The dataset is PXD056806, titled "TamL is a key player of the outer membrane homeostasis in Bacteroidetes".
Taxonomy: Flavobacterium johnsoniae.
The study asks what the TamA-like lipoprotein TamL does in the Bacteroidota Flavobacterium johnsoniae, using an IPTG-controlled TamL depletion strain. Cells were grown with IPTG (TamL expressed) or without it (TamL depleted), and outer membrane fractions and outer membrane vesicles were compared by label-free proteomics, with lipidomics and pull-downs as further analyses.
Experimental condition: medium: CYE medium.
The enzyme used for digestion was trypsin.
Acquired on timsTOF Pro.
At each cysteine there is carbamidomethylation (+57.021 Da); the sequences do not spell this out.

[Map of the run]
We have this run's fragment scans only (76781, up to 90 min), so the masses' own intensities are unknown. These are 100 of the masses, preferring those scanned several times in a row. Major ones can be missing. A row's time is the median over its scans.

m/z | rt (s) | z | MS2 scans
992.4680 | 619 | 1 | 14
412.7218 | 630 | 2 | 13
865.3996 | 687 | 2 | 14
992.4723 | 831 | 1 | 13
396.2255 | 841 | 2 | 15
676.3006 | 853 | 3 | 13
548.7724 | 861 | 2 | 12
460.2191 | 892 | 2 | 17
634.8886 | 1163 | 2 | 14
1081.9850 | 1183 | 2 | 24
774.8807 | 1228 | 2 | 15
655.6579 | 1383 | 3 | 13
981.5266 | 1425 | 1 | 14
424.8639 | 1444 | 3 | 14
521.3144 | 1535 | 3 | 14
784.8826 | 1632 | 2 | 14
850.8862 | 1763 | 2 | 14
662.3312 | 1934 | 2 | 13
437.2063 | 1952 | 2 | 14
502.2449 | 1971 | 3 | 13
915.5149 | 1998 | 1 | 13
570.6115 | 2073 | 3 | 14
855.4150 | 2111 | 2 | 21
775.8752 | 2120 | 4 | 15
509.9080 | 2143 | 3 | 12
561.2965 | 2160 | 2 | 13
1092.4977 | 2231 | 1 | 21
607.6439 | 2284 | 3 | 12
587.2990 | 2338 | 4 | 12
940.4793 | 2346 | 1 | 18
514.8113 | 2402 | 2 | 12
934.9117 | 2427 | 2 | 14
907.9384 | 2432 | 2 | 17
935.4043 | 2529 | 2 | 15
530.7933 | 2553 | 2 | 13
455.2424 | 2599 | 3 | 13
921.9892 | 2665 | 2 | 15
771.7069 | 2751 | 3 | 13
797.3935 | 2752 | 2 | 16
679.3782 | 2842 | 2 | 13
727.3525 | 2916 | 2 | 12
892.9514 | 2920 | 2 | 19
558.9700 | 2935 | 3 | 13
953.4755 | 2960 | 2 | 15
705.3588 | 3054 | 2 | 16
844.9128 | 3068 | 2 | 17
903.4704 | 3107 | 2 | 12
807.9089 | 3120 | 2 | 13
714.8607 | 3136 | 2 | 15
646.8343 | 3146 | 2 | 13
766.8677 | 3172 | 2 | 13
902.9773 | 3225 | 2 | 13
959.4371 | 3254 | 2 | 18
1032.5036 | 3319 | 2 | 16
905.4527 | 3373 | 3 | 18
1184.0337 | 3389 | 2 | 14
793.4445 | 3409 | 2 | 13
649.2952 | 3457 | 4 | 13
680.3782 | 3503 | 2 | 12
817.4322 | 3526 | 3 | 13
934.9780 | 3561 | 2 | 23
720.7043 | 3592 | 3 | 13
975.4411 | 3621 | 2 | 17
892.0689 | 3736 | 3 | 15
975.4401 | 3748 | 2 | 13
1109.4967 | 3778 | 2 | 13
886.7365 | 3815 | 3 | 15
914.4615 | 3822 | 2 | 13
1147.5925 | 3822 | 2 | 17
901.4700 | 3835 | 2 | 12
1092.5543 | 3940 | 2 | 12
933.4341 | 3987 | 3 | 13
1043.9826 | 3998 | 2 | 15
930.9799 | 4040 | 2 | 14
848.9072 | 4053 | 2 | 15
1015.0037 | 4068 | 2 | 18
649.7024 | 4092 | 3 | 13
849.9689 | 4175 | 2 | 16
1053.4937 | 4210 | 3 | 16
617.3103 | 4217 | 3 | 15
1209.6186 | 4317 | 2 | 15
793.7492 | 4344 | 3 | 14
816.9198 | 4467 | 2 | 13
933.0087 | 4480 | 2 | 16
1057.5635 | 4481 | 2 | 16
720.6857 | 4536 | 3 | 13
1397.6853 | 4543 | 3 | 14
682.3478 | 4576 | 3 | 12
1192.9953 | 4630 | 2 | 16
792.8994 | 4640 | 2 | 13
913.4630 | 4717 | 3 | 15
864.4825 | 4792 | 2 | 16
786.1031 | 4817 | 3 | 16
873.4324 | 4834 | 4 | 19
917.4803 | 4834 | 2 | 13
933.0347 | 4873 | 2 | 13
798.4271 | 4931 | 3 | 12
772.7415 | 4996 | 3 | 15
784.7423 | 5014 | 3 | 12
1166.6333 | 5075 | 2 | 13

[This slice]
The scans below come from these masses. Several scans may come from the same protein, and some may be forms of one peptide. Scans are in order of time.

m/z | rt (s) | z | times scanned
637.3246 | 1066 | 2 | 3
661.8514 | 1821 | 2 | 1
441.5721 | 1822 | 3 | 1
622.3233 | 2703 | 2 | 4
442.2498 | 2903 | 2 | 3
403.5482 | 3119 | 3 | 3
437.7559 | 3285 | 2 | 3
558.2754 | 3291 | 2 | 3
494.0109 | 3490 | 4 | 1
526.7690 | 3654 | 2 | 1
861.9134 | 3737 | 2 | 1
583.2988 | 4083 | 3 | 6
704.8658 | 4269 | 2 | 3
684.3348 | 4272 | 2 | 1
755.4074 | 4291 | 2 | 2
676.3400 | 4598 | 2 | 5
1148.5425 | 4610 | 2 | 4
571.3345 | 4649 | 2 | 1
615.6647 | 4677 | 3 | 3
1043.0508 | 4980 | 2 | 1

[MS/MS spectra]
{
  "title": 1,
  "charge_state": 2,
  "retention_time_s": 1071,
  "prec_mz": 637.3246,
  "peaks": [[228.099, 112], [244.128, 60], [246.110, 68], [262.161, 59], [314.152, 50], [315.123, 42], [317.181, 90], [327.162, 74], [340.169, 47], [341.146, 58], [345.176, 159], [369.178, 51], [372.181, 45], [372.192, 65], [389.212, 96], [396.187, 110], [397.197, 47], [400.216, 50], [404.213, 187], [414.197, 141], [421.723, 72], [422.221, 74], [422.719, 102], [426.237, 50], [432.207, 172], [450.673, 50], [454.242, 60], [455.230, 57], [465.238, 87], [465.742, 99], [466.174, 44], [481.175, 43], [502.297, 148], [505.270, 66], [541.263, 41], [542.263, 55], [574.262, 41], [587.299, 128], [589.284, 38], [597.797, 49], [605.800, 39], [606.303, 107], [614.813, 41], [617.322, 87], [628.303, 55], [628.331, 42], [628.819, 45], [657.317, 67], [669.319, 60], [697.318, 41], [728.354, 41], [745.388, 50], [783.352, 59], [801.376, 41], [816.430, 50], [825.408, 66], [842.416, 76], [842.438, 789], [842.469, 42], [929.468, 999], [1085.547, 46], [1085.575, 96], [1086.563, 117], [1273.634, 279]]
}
Peak identities:
mz,ion
389.212,y3
502.297,y4
617.322,y5
745.388,y6
842.438,y7
421.723,y7^2+
929.468,y8
465.238,y8^2+
1085.547,y10
246.110,b3
345.176,b4
432.207,b5
657.317,b7
244.128,y2-NH3
372.192,y3-NH3
728.354,y6-NH3
825.408,y7-NH3
228.099,b3-H2O
327.162,b4-H2O
414.197,b5-H2O
317.181,a4
404.213,a5
628.819,prec-NH3^2+
1273.634,prec
341.146,PQD internal
422.221,y7^2+ 13C
465.742,y8^2+ 13C
Peptide call: TSGVSPQDIQNK
Match confidence: very high

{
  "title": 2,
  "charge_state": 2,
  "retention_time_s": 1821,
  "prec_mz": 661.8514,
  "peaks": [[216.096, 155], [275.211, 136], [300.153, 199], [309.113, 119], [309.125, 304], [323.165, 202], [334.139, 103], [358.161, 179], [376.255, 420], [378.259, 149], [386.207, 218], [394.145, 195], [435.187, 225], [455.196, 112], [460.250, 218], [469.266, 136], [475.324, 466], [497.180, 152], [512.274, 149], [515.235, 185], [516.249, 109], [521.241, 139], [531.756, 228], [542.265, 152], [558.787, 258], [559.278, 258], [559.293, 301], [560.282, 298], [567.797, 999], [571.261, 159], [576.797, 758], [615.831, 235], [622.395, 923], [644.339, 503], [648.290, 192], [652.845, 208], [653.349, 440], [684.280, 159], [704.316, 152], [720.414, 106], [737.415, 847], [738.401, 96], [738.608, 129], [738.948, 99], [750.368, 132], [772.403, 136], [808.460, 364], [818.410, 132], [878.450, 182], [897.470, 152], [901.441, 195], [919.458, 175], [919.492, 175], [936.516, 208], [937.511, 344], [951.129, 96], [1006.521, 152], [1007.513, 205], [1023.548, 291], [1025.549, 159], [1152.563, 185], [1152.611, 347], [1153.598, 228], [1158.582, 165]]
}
Peak identities:
mz,ion
275.211,y2
376.255,y3
475.324,y4
622.395,y5
737.415,y6
808.460,y7
936.516,y8
1023.548,y9
512.274,y9^2+
1152.611,y10
576.797,y10^2+
300.153,b3
919.492,y8-NH3
460.250,y8-NH3^2+
1006.521,y9-NH3
567.797,y10-H2O^2+
684.280,b7-NH3
1158.582,b11-H2O
652.845,prec-H2O^2+
653.349,prec-NH3^2+
216.096,SQ internal
334.139,ADF internal
Peptide call: GLESQADFVTKK
Match confidence: very high

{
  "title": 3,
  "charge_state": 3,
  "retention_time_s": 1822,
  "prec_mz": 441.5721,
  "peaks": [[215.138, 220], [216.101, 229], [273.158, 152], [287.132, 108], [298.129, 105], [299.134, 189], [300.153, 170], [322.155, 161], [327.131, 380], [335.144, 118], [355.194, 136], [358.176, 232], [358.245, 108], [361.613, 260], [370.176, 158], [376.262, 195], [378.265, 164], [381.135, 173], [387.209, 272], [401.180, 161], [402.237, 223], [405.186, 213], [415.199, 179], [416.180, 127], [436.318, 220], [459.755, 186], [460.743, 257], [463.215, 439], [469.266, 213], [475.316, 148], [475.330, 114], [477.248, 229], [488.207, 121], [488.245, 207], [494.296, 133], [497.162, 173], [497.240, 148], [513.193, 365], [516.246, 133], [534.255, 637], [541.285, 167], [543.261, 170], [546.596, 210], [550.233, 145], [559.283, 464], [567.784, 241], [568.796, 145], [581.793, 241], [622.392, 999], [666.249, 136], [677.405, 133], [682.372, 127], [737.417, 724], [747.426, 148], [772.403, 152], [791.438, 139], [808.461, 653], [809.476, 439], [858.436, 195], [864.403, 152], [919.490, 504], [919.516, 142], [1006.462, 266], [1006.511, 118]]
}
Same neutral mass as scan 2, at another charge and at about the same time. Recurring here: scan 2's b3, y3, y4, y5, y6 and y7.
Peak identities:
mz,ion
376.262,y3
475.330,y4
622.392,y5
737.417,y6
808.461,y7
300.153,b3
358.245,y3-H2O
791.438,y7-NH3
919.490,y8-NH3
459.755,y8-H2O^2+
1006.511,y9-NH3
567.784,y10-H2O^2+
497.240,b5-H2O
416.180,ESQA internal
Peptide call: GLESQADFVTKK
Match confidence: very high

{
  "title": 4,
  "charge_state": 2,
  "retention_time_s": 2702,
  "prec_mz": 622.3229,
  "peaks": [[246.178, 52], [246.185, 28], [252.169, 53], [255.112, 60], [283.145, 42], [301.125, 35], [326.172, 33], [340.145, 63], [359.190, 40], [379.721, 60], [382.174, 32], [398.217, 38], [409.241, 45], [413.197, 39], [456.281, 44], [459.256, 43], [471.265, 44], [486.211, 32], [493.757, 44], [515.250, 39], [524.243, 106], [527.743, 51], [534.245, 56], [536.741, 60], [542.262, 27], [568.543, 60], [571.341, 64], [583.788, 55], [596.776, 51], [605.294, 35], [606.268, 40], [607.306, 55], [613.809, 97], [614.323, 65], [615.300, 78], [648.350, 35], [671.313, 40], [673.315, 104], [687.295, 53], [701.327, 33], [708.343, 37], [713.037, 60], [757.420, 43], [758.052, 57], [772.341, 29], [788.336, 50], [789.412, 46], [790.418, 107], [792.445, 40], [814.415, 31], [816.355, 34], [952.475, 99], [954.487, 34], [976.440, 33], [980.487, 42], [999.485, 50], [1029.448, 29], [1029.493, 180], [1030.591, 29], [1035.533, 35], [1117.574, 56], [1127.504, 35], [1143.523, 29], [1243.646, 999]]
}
Peak identities:
mz,ion
246.178,y2
571.341,y5
789.412,y7
952.475,y8
542.262,b4
673.315,b5
456.281,y4-H2O
524.243,b4-H2O
613.809,prec-NH3^2+
Peptide call: KYYSMPIDVK
Match confidence: very high

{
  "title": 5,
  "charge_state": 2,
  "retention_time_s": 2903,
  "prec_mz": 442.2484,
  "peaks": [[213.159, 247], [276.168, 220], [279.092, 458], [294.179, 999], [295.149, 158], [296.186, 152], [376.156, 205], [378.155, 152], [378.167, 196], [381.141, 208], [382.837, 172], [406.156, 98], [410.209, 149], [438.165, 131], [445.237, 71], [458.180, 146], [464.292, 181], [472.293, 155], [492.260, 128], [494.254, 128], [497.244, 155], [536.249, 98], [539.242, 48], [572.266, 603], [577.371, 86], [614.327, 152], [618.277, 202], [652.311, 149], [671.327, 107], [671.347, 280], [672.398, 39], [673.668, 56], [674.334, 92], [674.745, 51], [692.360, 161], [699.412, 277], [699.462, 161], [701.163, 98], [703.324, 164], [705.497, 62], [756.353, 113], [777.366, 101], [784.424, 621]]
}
Peak identities:
mz,ion
294.179,y2
572.266,y4
671.347,y5
784.424,y6
213.159,b2
276.168,y2-H2O
378.167,VYD internal
Peptide call: VIVYDFK
Match confidence: very high

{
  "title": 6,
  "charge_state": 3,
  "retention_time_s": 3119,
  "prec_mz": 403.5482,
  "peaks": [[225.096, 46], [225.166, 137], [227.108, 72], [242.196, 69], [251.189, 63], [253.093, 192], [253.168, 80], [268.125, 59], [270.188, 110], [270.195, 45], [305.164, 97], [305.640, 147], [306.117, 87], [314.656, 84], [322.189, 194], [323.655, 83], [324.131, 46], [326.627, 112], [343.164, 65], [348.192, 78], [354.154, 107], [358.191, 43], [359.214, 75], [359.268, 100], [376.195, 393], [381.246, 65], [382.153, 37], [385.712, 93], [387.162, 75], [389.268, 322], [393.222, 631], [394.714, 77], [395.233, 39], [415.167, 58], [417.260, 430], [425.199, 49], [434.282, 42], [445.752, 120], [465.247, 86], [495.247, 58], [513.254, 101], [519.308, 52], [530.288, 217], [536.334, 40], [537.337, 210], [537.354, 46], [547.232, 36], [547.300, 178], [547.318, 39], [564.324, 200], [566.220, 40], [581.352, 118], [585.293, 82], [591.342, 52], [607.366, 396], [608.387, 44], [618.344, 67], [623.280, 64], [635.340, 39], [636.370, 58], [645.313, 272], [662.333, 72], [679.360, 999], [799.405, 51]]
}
Peak identities:
mz,ion
322.189,y2
393.222,y3
530.288,y4
645.313,y5
270.195,b2
417.260,b3
564.324,b4
679.360,b5
305.164,y2-NH3
376.195,y3-NH3
513.254,y4-NH3
253.168,b2-NH3
547.300,b4-NH3
662.333,b5-NH3
242.196,a2
389.268,a3
536.334,a4
253.093,DH internal
324.131,DHA internal
547.232,FFDH internal
Peptide call: RLFFDHAFR
Match confidence: very high

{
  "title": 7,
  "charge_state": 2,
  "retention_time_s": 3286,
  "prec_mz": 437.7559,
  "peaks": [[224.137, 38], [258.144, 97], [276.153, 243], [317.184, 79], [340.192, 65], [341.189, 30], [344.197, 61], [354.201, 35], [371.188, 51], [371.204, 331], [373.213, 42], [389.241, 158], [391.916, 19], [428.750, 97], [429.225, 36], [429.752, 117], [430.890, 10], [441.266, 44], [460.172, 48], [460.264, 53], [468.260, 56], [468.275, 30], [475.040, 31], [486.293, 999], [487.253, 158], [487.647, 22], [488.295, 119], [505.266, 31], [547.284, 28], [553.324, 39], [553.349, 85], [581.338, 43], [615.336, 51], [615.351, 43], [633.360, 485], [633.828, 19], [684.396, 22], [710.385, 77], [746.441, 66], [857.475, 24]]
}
Peak identities:
mz,ion
276.153,y2
389.241,y3
486.293,y4
633.360,y5
317.184,y5^2+
746.441,y6
258.144,y2-H2O
468.275,y4-H2O
615.351,y5-H2O
224.137,b2-H2O
371.204,b3-H2O
468.260,b4-H2O
581.338,b5-H2O
710.385,b6-H2O
428.750,prec-H2O^2+
487.253,FPLE internal
Peptide call: QLFPLEK
Match confidence: very high

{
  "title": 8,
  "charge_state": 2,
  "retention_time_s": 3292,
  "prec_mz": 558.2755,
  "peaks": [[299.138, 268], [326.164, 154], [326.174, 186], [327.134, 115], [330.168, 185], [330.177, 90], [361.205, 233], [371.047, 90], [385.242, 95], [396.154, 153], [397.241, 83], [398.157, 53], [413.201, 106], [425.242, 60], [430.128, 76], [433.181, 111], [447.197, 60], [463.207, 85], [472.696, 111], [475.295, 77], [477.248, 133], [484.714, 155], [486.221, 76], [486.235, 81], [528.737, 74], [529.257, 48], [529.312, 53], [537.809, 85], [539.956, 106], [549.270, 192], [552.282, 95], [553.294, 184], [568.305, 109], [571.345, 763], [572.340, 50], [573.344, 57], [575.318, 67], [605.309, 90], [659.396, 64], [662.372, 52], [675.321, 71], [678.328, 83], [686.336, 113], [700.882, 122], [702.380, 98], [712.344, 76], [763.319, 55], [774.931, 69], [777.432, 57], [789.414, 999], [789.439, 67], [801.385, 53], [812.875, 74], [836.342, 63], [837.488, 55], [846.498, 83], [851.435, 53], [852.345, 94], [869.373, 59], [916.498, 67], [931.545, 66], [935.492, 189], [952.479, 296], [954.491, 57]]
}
Compared with scan 4, this peptide measures about 128.09 Da lighter. Shared peaks include scan 4's y5, y7 and y8.
Peak identities:
mz,ion
361.205,y3
571.345,y5
702.380,y6
789.414,y7
952.479,y8
327.134,b2
396.154,b3-H2O
852.345,b7-H2O
299.138,a2
549.270,prec-H2O^2+
Peptide call: YYSMPIDVK
Match confidence: very high

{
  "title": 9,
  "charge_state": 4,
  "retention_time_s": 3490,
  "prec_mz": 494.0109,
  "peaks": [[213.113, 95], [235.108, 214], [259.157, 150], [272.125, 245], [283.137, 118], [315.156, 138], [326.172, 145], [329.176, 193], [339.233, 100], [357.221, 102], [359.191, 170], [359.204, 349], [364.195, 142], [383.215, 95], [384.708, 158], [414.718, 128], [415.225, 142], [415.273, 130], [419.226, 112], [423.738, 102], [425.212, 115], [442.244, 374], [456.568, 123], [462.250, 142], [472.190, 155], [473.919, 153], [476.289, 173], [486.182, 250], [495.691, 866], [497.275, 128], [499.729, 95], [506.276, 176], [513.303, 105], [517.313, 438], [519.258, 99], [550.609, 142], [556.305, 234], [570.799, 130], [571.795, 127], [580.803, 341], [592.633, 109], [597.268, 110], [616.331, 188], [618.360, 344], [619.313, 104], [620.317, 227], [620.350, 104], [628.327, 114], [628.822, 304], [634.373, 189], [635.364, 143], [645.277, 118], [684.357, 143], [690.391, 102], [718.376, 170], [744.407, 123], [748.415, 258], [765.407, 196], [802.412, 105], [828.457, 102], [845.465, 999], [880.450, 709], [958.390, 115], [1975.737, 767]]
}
Peak identities:
mz,ion
359.204,y3
506.276,y4
634.373,y5
748.415,y6
845.465,y7
580.803,y10^2+
616.331,y11^2+
329.176,b3
556.305,b5
414.718,y7-NH3^2+
571.795,y10-H2O^2+
499.729,b9-NH3^2+
326.172,DIP internal
Peptide call: AKEINWASDIPNKFPSR
Match confidence: very high
Probable second peptide in the scan: VKDFLDFTDKVR, 3+, precursor 494.94. Ions: y4 517.313, y5 618.360, b6 718.376, y7 880.450

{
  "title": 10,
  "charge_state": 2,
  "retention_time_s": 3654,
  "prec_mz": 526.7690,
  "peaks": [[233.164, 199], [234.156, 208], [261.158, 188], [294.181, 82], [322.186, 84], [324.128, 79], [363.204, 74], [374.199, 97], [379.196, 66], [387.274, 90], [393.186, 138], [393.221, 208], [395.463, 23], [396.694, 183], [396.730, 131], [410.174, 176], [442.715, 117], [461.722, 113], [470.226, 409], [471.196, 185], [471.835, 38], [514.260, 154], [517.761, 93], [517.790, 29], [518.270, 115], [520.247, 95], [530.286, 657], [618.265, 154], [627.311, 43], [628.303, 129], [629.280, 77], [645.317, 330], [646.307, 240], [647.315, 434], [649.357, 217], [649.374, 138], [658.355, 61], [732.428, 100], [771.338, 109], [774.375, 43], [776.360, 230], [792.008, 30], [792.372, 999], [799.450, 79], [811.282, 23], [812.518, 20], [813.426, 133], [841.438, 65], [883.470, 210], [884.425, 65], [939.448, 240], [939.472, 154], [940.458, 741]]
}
Relative to scan 6, this peptide measures about 156.10 Da lighter. Shared peaks include scan 6's y2, y3, y4 and y5. Shifted by that mass: scan 6's b3 to 261.158 (b2 here).
Peak identities:
mz,ion
322.186,y2
393.221,y3
530.286,y4
645.317,y5
792.372,y6
396.694,y6^2+
939.448,y7
470.226,y7^2+
261.158,b2
627.311,y5-H2O
774.375,y6-H2O
461.722,y7-NH3^2+
233.164,a2
517.761,prec-H2O^2+
324.128,DHA internal
471.196,FDHA internal
Peptide call: LFFDHAFR
Match confidence: very high

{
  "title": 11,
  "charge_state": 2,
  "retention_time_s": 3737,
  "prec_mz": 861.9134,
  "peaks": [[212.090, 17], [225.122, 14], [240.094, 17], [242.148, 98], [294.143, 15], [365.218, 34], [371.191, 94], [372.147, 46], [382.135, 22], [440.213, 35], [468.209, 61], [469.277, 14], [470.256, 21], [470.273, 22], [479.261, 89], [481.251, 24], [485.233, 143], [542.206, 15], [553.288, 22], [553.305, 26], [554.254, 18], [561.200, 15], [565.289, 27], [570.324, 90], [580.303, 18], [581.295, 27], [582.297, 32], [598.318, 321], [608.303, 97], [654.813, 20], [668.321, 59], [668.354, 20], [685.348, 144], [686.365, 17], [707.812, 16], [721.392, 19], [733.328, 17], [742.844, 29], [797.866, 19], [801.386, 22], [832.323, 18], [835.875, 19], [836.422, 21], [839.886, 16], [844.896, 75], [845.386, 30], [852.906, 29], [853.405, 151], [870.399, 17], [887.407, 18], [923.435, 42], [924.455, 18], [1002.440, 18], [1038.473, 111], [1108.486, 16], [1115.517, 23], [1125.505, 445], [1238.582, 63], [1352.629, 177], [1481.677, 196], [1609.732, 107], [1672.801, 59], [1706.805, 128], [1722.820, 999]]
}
Peak identities:
mz,ion
365.218,y3
479.261,y4
608.303,y5
721.392,y6
836.422,y7
923.435,y8
1038.473,y9
1125.505,y10
1238.582,y11
1352.629,y12
1481.677,y13
1609.732,y14
242.148,b2
371.191,b3
485.233,b4
598.318,b5
685.348,b6
887.407,b8
1002.440,b9
1115.517,b10
1108.486,y10-NH3
554.254,y10-H2O^2+
225.122,b2-NH3
468.209,b4-NH3
580.303,b5-H2O
581.295,b5-NH3
668.321,b6-NH3
570.324,a5
852.906,prec-H2O^2+
853.405,prec-NH3^2+
1722.820,prec
Peptide call: IQENLSDSDIENAFK
Match confidence: very high

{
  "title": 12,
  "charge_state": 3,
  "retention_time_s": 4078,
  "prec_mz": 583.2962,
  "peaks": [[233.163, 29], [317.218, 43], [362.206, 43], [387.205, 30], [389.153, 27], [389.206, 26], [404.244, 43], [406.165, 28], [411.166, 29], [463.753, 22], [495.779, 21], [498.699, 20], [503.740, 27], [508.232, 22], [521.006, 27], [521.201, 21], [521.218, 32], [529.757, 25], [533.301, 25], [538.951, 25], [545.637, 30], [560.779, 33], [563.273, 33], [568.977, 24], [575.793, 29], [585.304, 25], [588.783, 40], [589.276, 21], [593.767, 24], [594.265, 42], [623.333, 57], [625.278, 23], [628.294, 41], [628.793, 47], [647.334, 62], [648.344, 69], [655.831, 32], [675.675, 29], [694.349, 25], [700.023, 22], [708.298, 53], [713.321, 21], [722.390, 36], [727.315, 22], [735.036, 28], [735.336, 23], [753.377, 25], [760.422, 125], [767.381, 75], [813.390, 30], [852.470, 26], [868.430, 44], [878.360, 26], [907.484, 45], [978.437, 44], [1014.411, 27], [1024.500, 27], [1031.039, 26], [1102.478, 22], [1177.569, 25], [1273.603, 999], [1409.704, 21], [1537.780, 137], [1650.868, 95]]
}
Peak identities:
mz,ion
317.218,y3
404.244,y4
868.430,y7
588.783,y10^2+
1273.603,y11
767.381,y13^2+
362.206,b3
1102.478,y9-NH3
628.294,y11-H2O^2+
628.793,y11-NH3^2+
Peptide call: TIFIPGNHDWYSGIK
Match confidence: very high

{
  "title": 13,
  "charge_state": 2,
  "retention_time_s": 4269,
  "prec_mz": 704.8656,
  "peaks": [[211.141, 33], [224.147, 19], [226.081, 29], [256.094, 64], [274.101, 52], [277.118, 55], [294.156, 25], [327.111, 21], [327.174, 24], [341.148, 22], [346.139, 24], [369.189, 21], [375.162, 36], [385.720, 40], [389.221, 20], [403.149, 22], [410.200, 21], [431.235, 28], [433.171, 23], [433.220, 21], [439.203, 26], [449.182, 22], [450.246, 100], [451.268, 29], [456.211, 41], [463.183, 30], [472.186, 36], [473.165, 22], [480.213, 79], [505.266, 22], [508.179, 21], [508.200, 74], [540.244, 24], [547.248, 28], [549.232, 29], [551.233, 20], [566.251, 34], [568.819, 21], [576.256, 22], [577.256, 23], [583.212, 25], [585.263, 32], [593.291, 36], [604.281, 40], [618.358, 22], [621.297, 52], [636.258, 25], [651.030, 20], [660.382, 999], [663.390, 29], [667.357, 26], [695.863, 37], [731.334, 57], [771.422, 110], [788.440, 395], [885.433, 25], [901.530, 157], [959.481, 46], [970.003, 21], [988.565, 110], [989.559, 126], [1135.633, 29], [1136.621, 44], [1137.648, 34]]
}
Peak identities:
mz,ion
450.246,y3
660.382,y5
788.440,y6
901.530,y7
451.268,y7^2+
988.565,y8
1135.633,y9
274.101,b3
508.200,b5
621.297,b6
959.481,b9
433.220,y3-NH3
771.422,y6-NH3
667.357,y11-H2O^2+
256.094,b3-H2O
731.334,b7-H2O
480.213,a5
593.291,a6
695.863,prec-H2O^2+
277.118,EF internal
389.221,IFQ internal
Peptide call: GSEFSIQPIFQR
Match confidence: very high

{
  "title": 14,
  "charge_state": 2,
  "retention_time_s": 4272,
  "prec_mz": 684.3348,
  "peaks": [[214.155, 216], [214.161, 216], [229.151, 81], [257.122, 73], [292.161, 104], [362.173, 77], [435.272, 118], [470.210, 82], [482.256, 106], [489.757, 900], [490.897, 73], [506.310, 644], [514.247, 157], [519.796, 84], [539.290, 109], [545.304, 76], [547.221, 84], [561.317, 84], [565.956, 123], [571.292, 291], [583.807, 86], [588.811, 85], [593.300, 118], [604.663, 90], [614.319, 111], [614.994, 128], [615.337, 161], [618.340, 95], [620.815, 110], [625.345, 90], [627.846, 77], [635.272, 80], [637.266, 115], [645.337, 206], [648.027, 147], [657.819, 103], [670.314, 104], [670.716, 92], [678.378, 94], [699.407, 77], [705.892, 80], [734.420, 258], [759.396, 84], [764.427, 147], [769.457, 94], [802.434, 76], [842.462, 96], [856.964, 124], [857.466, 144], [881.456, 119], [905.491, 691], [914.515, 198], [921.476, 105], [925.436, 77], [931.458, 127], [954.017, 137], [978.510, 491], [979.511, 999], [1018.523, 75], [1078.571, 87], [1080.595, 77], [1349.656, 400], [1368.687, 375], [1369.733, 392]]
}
Peak identities:
mz,ion
435.272,y3
506.310,y4
734.420,y6
881.456,y7
978.510,y8
489.757,y8^2+
571.292,y9^2+
914.515,y8-CH4SO
539.290,y9-CH4SO^2+
362.173,a3
Peptide call: EPYPM[Oxidation]DLAFLR
Match confidence: very high

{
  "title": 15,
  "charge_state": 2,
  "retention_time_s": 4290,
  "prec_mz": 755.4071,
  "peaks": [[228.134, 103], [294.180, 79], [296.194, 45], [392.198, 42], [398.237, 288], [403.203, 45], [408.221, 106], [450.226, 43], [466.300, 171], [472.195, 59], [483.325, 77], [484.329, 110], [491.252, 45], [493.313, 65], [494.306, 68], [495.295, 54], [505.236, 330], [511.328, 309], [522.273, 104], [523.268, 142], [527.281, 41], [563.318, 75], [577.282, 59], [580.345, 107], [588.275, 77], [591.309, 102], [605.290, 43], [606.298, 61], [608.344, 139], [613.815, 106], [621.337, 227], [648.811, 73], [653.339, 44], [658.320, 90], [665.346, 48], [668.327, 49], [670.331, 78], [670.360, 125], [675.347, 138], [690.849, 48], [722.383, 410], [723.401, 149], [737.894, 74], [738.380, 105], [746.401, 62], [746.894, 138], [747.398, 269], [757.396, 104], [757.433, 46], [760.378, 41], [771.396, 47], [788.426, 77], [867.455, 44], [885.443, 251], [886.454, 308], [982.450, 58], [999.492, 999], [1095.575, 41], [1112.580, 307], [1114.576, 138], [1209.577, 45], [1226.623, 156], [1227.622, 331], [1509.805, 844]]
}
Peak identities:
mz,ion
294.180,y2
408.221,y3
522.273,y4
621.337,y5
722.383,y6
885.443,y7
999.492,y8
1112.580,y9
1226.623,y10
613.815,y10^2+
670.360,y11^2+
398.237,b4
511.328,b5
788.426,b7
505.236,y4-NH3
982.450,y8-NH3
491.252,y8-H2O^2+
1209.577,y10-NH3
605.290,y10-NH3^2+
493.313,b5-H2O
494.306,b5-NH3
608.344,b6-NH3
771.396,b7-NH3
746.401,prec-H2O^2+
746.894,prec-NH3^2+
1509.805,prec
228.134,IN internal
Peptide call: LGINLNYTVNNFK
Match confidence: very high

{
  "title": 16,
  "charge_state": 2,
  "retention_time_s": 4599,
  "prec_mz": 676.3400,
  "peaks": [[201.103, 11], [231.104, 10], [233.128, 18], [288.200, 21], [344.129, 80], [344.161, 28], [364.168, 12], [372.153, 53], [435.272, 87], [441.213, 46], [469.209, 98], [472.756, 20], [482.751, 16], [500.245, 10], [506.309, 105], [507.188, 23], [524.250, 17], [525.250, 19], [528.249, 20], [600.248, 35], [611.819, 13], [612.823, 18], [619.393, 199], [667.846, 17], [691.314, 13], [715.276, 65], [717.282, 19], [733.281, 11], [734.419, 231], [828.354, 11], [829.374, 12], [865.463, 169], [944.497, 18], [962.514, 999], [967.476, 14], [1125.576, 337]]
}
Against scan 14, this peptide measures about 15.99 Da lighter. The peaks in common include scan 14's y3, y4 and y6. Moved by the same mass: that scan's y7 to 865.463, y8 to 962.514.
Peak identities:
mz,ion
288.200,y2
435.272,y3
506.309,y4
619.393,y5
734.419,y6
865.463,y7
962.514,y8
1125.576,y9
611.819,y10^2+
733.281,b6
944.497,y8-H2O
472.756,y8-H2O^2+
372.153,b3-H2O
469.209,b4-H2O
600.248,b5-H2O
715.276,b6-H2O
828.354,b7-H2O
344.129,PMD internal
507.188,YPMD internal
528.249,PMDLA internal
Peptide call: EPYPMDLAFLR
Match confidence: very high

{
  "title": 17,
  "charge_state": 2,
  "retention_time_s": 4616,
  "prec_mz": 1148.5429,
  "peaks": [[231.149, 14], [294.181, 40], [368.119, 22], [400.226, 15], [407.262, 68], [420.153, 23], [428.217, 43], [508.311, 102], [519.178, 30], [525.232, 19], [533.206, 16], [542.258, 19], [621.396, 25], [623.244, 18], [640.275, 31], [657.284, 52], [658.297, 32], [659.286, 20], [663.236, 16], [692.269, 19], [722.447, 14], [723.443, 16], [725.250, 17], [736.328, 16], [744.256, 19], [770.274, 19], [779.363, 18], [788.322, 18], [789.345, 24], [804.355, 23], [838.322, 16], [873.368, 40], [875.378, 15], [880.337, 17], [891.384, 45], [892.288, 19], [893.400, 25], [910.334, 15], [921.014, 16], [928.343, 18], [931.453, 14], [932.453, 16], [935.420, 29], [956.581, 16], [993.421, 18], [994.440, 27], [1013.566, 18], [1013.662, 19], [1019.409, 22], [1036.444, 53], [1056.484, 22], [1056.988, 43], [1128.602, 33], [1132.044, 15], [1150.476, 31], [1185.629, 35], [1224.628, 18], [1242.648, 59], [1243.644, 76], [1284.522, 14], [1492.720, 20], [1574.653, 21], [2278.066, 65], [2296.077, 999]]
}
Peak identities:
mz,ion
294.181,y2
407.262,y3
508.311,y4
621.396,y5
722.447,y6
1013.566,y9
1128.602,y10
1185.629,y11
1242.648,y12
1492.720,y14
1056.484,y19^2+
428.217,b4
542.258,b5
657.284,b6
804.355,b7
891.384,b8
1574.653,b15
1224.628,y12-H2O
525.232,b5-NH3
873.368,b8-H2O
1036.444,b9-H2O
1150.476,b11-H2O
2296.077,prec
1056.988,y19^2+ 13C
1243.644,y12 13C
Peptide call: AINENDFSYGGN[Deamidated]GYATLTLFK
Match confidence: very high

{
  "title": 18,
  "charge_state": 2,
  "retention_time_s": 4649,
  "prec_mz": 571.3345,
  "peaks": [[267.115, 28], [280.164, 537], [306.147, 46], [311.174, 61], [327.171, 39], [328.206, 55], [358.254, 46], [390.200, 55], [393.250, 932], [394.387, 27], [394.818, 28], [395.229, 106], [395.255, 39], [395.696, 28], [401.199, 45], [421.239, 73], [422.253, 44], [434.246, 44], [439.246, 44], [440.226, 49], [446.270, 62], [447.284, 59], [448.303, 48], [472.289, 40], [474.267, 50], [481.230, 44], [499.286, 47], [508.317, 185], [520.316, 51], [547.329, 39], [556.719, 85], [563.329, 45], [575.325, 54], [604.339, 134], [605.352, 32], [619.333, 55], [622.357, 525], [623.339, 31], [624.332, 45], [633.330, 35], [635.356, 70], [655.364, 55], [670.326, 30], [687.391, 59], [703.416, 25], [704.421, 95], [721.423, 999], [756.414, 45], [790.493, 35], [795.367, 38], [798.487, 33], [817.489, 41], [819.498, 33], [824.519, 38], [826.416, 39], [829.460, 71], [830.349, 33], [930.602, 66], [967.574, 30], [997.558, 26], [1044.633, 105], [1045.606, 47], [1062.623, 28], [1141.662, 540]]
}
Peak identities:
mz,ion
721.423,y6
446.270,y8^2+
306.147,b3
604.339,b6
703.416,b7
704.421,y6-NH3
817.489,y7-NH3
474.267,b9-H2O^2+
Peptide call: FTGIGKVVYR with an M+2 precursor
Match confidence: high

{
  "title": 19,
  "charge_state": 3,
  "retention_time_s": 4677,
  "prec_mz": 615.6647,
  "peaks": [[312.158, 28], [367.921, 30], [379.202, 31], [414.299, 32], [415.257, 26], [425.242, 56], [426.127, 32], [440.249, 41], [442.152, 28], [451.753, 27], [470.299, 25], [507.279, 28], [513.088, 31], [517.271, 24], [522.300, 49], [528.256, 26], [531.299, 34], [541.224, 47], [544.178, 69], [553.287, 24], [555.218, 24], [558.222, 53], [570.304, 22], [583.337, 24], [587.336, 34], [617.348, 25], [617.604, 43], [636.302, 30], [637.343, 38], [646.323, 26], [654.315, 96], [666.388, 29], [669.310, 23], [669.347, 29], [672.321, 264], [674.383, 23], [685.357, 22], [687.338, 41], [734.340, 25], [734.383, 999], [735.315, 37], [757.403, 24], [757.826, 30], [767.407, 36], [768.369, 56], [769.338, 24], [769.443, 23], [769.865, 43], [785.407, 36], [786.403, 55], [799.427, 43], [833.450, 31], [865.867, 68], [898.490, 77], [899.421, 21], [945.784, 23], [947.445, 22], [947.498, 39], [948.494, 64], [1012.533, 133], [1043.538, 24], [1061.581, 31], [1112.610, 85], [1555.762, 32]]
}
Peak identities:
mz,ion
522.300,y4
734.383,y6
833.450,y7
947.498,y8
587.336,y10^2+
672.321,b6
785.407,b7
898.490,b8
1012.533,b9
541.224,b5-H2O
654.315,b6-H2O
312.158,VPD internal
Peptide call: VDQSELILNVPDFVTR
Match confidence: high

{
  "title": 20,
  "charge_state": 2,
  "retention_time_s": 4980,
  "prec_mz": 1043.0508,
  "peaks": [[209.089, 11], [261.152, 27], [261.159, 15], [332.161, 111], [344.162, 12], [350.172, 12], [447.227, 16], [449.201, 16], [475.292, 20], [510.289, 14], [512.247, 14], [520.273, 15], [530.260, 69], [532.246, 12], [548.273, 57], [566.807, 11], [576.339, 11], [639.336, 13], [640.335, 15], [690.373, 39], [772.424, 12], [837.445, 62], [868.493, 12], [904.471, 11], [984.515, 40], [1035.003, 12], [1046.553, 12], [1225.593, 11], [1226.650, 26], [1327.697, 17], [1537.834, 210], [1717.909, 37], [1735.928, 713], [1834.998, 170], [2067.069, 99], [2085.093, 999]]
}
Peak identities:
mz,ion
261.159,y2
475.292,y4
576.339,y5
690.373,y6
837.445,y7
984.515,y8
1226.650,y10
1327.697,y11
1537.834,y13
1735.928,y15
1834.998,y16
350.172,b3
447.227,b4
548.273,b5
1717.909,y15-H2O
332.161,b3-H2O
530.260,b5-H2O
2085.093,prec
639.336,PTPLTE internal
Peptide call: YSVPTPLTELFFNTTINK
Match confidence: very high

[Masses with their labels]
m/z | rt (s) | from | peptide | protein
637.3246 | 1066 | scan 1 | TSGVSPQDIQNK | Metallophosphoesterase (A5FA43)
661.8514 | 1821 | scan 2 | GLESQADFVTKK | Metallophosphoesterase (A5FA43)
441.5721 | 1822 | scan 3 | GLESQADFVTKK | Metallophosphoesterase (A5FA43)
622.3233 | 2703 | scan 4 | KYYSMPIDVK | Metallophosphoesterase (A5FA43)
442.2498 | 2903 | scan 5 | VIVYDFK | Metallophosphoesterase (A5FA43)
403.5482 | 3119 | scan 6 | RLFFDHAFR | Porin (A5FIK3)
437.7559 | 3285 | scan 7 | QLFPLEK | Metallophosphoesterase (A5FA43)
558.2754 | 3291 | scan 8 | YYSMPIDVK | Metallophosphoesterase (A5FA43)
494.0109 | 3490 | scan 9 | AKEINWASDIPNKFPSR | Metallophosphoesterase (A5FA43)
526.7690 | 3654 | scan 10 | LFFDHAFR | Porin (A5FIK3)
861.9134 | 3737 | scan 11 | IQENLSDSDIENAFK | Metallophosphoesterase (A5FA43)
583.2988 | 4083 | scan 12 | TIFIPGNHDWYSGIK | Metallophosphoesterase (A5FA43)
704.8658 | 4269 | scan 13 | GSEFSIQPIFQR | Metallophosphoesterase (A5FA43)
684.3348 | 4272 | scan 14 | EPYPM[Oxidation]DLAFLR | Metallophosphoesterase (A5FA43)
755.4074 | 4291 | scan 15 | LGINLNYTVNNFK | Metallophosphoesterase (A5FA43)
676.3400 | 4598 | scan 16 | EPYPMDLAFLR | Metallophosphoesterase (A5FA43)
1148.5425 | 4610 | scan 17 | AINENDFSYGGN[Deamidated]GYATLTLFK | Metallophosphoesterase (A5FA43)
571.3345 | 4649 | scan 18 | FTGIGKVVYR with an M+2 precursor | Uncharacterized iron-regulated membrane protein (A0A1M5H482)
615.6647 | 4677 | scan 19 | VDQSELILNVPDFVTR | Porin (A5FIK3)
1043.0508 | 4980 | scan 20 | YSVPTPLTELFFNTTINK | Porin (A5FIK3)

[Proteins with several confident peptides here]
- Scans 1, 2, 3, 4, 5, 7, 8, 9, 11, 12, 13, 14, 15, 16 and 17: 13 peptides of Metallophosphoesterase (Fjoh_4929, A5FA43). These scans cover residues 134-160, 255-261, 278-289, 342-362, 389-405, 432-441, 689-699, 713-727, 858-864, 915-927 and 1018-1029 of its 1243 residues.
- Scans 6, 10, 19 and 20: 4 peptides of Porin (Fjoh_1926, A5FIK3). These scans cover residues 132-149, 256-264 and 536-551 of its 657 residues.